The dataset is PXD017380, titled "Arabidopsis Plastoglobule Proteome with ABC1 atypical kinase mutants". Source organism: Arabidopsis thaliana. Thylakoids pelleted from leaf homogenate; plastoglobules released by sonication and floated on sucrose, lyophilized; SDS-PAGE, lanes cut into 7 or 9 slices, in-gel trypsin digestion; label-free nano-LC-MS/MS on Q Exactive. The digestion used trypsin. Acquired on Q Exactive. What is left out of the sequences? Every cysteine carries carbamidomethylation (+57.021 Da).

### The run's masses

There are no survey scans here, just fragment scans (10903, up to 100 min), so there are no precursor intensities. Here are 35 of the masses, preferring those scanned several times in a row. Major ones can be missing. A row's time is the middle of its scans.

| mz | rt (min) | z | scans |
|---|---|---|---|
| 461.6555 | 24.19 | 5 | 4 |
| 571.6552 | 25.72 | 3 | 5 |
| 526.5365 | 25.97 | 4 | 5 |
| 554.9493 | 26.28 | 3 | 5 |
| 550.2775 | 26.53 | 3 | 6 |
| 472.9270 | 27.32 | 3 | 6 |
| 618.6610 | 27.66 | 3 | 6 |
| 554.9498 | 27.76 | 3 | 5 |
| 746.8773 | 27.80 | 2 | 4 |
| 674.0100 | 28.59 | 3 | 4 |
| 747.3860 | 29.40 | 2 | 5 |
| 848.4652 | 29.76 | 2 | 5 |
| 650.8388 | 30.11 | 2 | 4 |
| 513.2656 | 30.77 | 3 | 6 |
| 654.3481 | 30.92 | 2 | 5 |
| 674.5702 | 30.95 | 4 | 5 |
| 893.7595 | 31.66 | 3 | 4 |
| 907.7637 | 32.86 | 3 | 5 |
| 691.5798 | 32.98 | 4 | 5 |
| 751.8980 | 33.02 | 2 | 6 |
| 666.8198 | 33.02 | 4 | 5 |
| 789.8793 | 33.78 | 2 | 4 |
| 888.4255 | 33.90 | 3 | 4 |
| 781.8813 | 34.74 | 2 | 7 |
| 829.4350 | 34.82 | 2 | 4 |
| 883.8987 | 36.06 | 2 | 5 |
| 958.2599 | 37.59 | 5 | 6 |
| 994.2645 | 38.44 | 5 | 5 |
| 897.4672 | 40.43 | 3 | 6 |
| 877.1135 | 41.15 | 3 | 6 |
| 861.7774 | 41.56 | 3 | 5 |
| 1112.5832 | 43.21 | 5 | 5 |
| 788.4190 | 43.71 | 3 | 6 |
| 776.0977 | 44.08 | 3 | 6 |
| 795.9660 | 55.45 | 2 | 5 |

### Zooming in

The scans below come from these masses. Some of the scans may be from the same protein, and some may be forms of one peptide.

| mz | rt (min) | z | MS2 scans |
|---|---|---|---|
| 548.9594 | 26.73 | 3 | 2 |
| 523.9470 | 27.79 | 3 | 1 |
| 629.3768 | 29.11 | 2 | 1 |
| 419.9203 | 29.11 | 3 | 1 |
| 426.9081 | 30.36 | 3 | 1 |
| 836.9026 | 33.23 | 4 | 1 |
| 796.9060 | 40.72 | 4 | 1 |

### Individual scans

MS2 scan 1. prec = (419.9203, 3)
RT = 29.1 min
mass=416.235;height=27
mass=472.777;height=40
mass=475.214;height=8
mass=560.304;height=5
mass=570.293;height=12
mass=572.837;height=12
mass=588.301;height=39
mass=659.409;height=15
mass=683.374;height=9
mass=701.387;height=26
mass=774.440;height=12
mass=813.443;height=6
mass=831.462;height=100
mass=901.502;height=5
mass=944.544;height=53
Best match: ISIIGDSSKLPK 0.99
Source protein: Dehydrodolichyl diphosphate synthase 2 (At5g58770, Q56Y11)
What each peak is:
831.462	y8
944.544	y9
472.777	y9^2
416.235	y8^2
659.409	y6
572.837	y11^2
774.440	y7
813.443	y8-H2O
901.502	b9

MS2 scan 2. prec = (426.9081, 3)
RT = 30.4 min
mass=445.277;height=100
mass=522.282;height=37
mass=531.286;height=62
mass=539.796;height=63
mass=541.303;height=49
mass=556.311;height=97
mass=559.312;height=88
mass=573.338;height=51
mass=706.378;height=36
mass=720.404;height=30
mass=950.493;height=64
Best match: SLKTEFQNLAK 0.99
Source protein: Dehydrodolichyl diphosphate synthase 2 (At5g58770, Q56Y11)
What each peak is:
445.277	y4
556.311	y5-NH3
559.312	b5
950.493	y8
539.796	y9^2
531.286	b9^2
573.338	y5
541.303	b5-H2O
522.282	b9-H2O^2
706.378	b6
720.404	y6

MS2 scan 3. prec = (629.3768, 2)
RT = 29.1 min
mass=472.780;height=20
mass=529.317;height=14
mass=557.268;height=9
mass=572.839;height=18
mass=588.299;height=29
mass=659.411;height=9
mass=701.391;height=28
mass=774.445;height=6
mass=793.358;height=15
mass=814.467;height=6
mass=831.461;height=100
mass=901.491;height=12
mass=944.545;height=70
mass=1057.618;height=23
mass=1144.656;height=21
The same neutral mass as scan 1, at another charge and at about the same time. Shared peaks include scan 1's b9, y6, y7, y8, y9, y9^2 and y11^2.
Best match: ISIIGDSSKLPK 0.99
Source protein: Dehydrodolichyl diphosphate synthase 2 (At5g58770, Q56Y11)
What each peak is:
831.461	y8
944.545	y9
1057.618	y10
1144.656	y11
472.780	y9^2
572.839	y11^2
529.317	y10^2
901.491	b9
659.411	y6
774.445	y7

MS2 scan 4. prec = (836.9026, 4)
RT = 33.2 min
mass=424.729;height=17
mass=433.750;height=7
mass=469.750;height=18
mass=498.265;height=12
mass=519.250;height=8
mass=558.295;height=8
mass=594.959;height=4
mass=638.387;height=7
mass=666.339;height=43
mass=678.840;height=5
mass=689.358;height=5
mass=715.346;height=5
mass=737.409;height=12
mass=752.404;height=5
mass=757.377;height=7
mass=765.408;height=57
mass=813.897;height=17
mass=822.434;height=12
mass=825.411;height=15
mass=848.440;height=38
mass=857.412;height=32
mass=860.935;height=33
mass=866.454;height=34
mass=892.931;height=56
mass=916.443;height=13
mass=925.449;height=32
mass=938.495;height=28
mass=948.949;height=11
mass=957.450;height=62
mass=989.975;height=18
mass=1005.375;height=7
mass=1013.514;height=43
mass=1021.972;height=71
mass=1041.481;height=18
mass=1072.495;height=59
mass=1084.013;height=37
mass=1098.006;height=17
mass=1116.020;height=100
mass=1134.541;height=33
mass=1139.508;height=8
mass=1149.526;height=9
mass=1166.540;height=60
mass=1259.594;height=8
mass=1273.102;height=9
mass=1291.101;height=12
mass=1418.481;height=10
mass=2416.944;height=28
Best match: SRGFAFVTFTSTEEASNAM[+15.9949]QLDGQDLHGRR 0.90
Source protein: Glycine-rich RNA-binding protein 5, mitochondrial (RBG5, Q9C909)
What each peak is:
1116.020	y20^2
1021.972	y18^2
957.450	y17^2
1166.540	y21^2
1072.495	y19^2
765.408	b7
892.931	y16^2
666.339	b6
848.440	b8-H2O
1084.013	y20-CH4SO^2
866.454	b8
1134.541	y21-CH4SO^2
860.935	y16-CH4SO^2
857.412	y15^2
925.449	y17-CH4SO^2
938.495	y8
469.750	y8^2
989.975	y18-CH4SO^2
813.897	y14^2
424.729	b8-H2O^2
825.411	y15-CH4SO^2
498.265	b9-H2O^2
737.409	a7
638.387	y5

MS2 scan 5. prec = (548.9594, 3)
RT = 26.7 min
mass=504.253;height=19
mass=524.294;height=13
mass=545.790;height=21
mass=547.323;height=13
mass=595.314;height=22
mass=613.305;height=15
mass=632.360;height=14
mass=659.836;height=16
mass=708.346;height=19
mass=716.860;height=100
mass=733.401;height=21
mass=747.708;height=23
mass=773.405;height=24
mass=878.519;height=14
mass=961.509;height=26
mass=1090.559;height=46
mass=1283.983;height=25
Best match: VINEVEEVTKNNTR 0.99
Source protein: Dehydrodolichyl diphosphate synthase 2 (At5g58770, Q56Y11)
What each peak is:
716.860	y12^2
1090.559	y9
961.509	y8
773.405	y13^2
595.314	y10^2
733.401	y6
708.346	y12-NH3^2
504.253	y4
659.836	y11^2
632.360	y5

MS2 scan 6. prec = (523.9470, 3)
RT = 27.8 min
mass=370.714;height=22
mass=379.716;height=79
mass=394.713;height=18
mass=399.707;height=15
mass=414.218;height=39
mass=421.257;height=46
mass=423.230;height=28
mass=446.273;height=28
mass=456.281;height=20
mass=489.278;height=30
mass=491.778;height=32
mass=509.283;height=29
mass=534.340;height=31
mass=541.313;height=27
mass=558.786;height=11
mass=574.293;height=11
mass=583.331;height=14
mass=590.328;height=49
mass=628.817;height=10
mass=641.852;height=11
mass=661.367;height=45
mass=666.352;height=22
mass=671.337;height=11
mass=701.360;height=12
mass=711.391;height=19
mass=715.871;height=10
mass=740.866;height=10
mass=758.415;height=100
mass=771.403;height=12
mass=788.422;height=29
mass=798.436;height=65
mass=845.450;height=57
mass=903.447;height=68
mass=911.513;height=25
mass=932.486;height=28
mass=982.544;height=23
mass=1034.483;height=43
Best match: HVAIIMDGNGRWAK isolated at M+2 0.90
Source protein: Dehydrodolichyl diphosphate synthase 2 (At5g58770, Q56Y11)
What each peak is:
903.447	y8
421.257	b4
1034.483	y9
534.340	b5
788.422	y7
666.352	y12^2
394.713	y7^2
771.403	y7-NH3
574.293	y10^2
715.871	y13^2

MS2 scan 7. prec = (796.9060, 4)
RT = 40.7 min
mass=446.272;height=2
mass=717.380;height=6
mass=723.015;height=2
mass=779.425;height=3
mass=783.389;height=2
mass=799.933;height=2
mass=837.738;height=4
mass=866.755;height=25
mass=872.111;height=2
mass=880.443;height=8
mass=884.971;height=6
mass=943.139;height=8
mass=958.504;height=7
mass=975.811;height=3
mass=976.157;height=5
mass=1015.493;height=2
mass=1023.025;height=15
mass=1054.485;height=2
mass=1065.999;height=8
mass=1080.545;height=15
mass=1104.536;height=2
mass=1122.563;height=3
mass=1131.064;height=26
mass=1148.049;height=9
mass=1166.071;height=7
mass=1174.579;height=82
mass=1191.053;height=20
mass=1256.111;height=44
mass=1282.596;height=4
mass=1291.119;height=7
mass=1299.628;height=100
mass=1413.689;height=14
Best match: IFVGGISYSTDEFGLREAFSKYGEVVDAK 0.90
Source protein: Glycine-rich RNA-binding protein 5, mitochondrial (RBG5, Q9C909)
What each peak is:
1299.628	y23^2
1174.579	y21^2
1256.111	y22^2
1131.064	y20^2
866.755	y23^3
1023.025	y18^2
1080.545	y19^2
880.443	y8
1291.119	y23-NH3^2
958.504	y17^2
1166.071	y21-NH3^2
884.971	y16^2
717.380	y7
837.738	y22^3
783.389	y21^3

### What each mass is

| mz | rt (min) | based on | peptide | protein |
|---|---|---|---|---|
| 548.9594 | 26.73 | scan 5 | VINEVEEVTKNNTR | At5g58770 |
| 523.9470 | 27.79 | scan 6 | HVAIIMDGNGRWAK isolated at M+2 | At5g58770 |
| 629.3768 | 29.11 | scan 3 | ISIIGDSSKLPK | At5g58770 |
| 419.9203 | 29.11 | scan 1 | ISIIGDSSKLPK | At5g58770 |
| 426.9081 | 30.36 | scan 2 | SLKTEFQNLAK | At5g58770 |
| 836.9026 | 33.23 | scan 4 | SRGFAFVTFTSTEEASNAM[+15.9949]QLDGQDLHGRR | RBG5 |
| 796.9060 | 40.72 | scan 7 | IFVGGISYSTDEFGLREAFSKYGEVVDAK | RBG5 |

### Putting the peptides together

- Scans 1, 2, 3, 5 and 6: 4 peptides of Dehydrodolichyl diphosphate synthase 2 (At5g58770, Q56Y11). These scans cover residues 80-93, 152-162, 167-178 and 183-196 of its 310 residues.
- Scans 4 and 7: 2 peptides of Glycine-rich RNA-binding protein 5, mitochondrial (RBG5, Q9C909). These scans cover residues 36-64 and 74-103 of its 289 residues.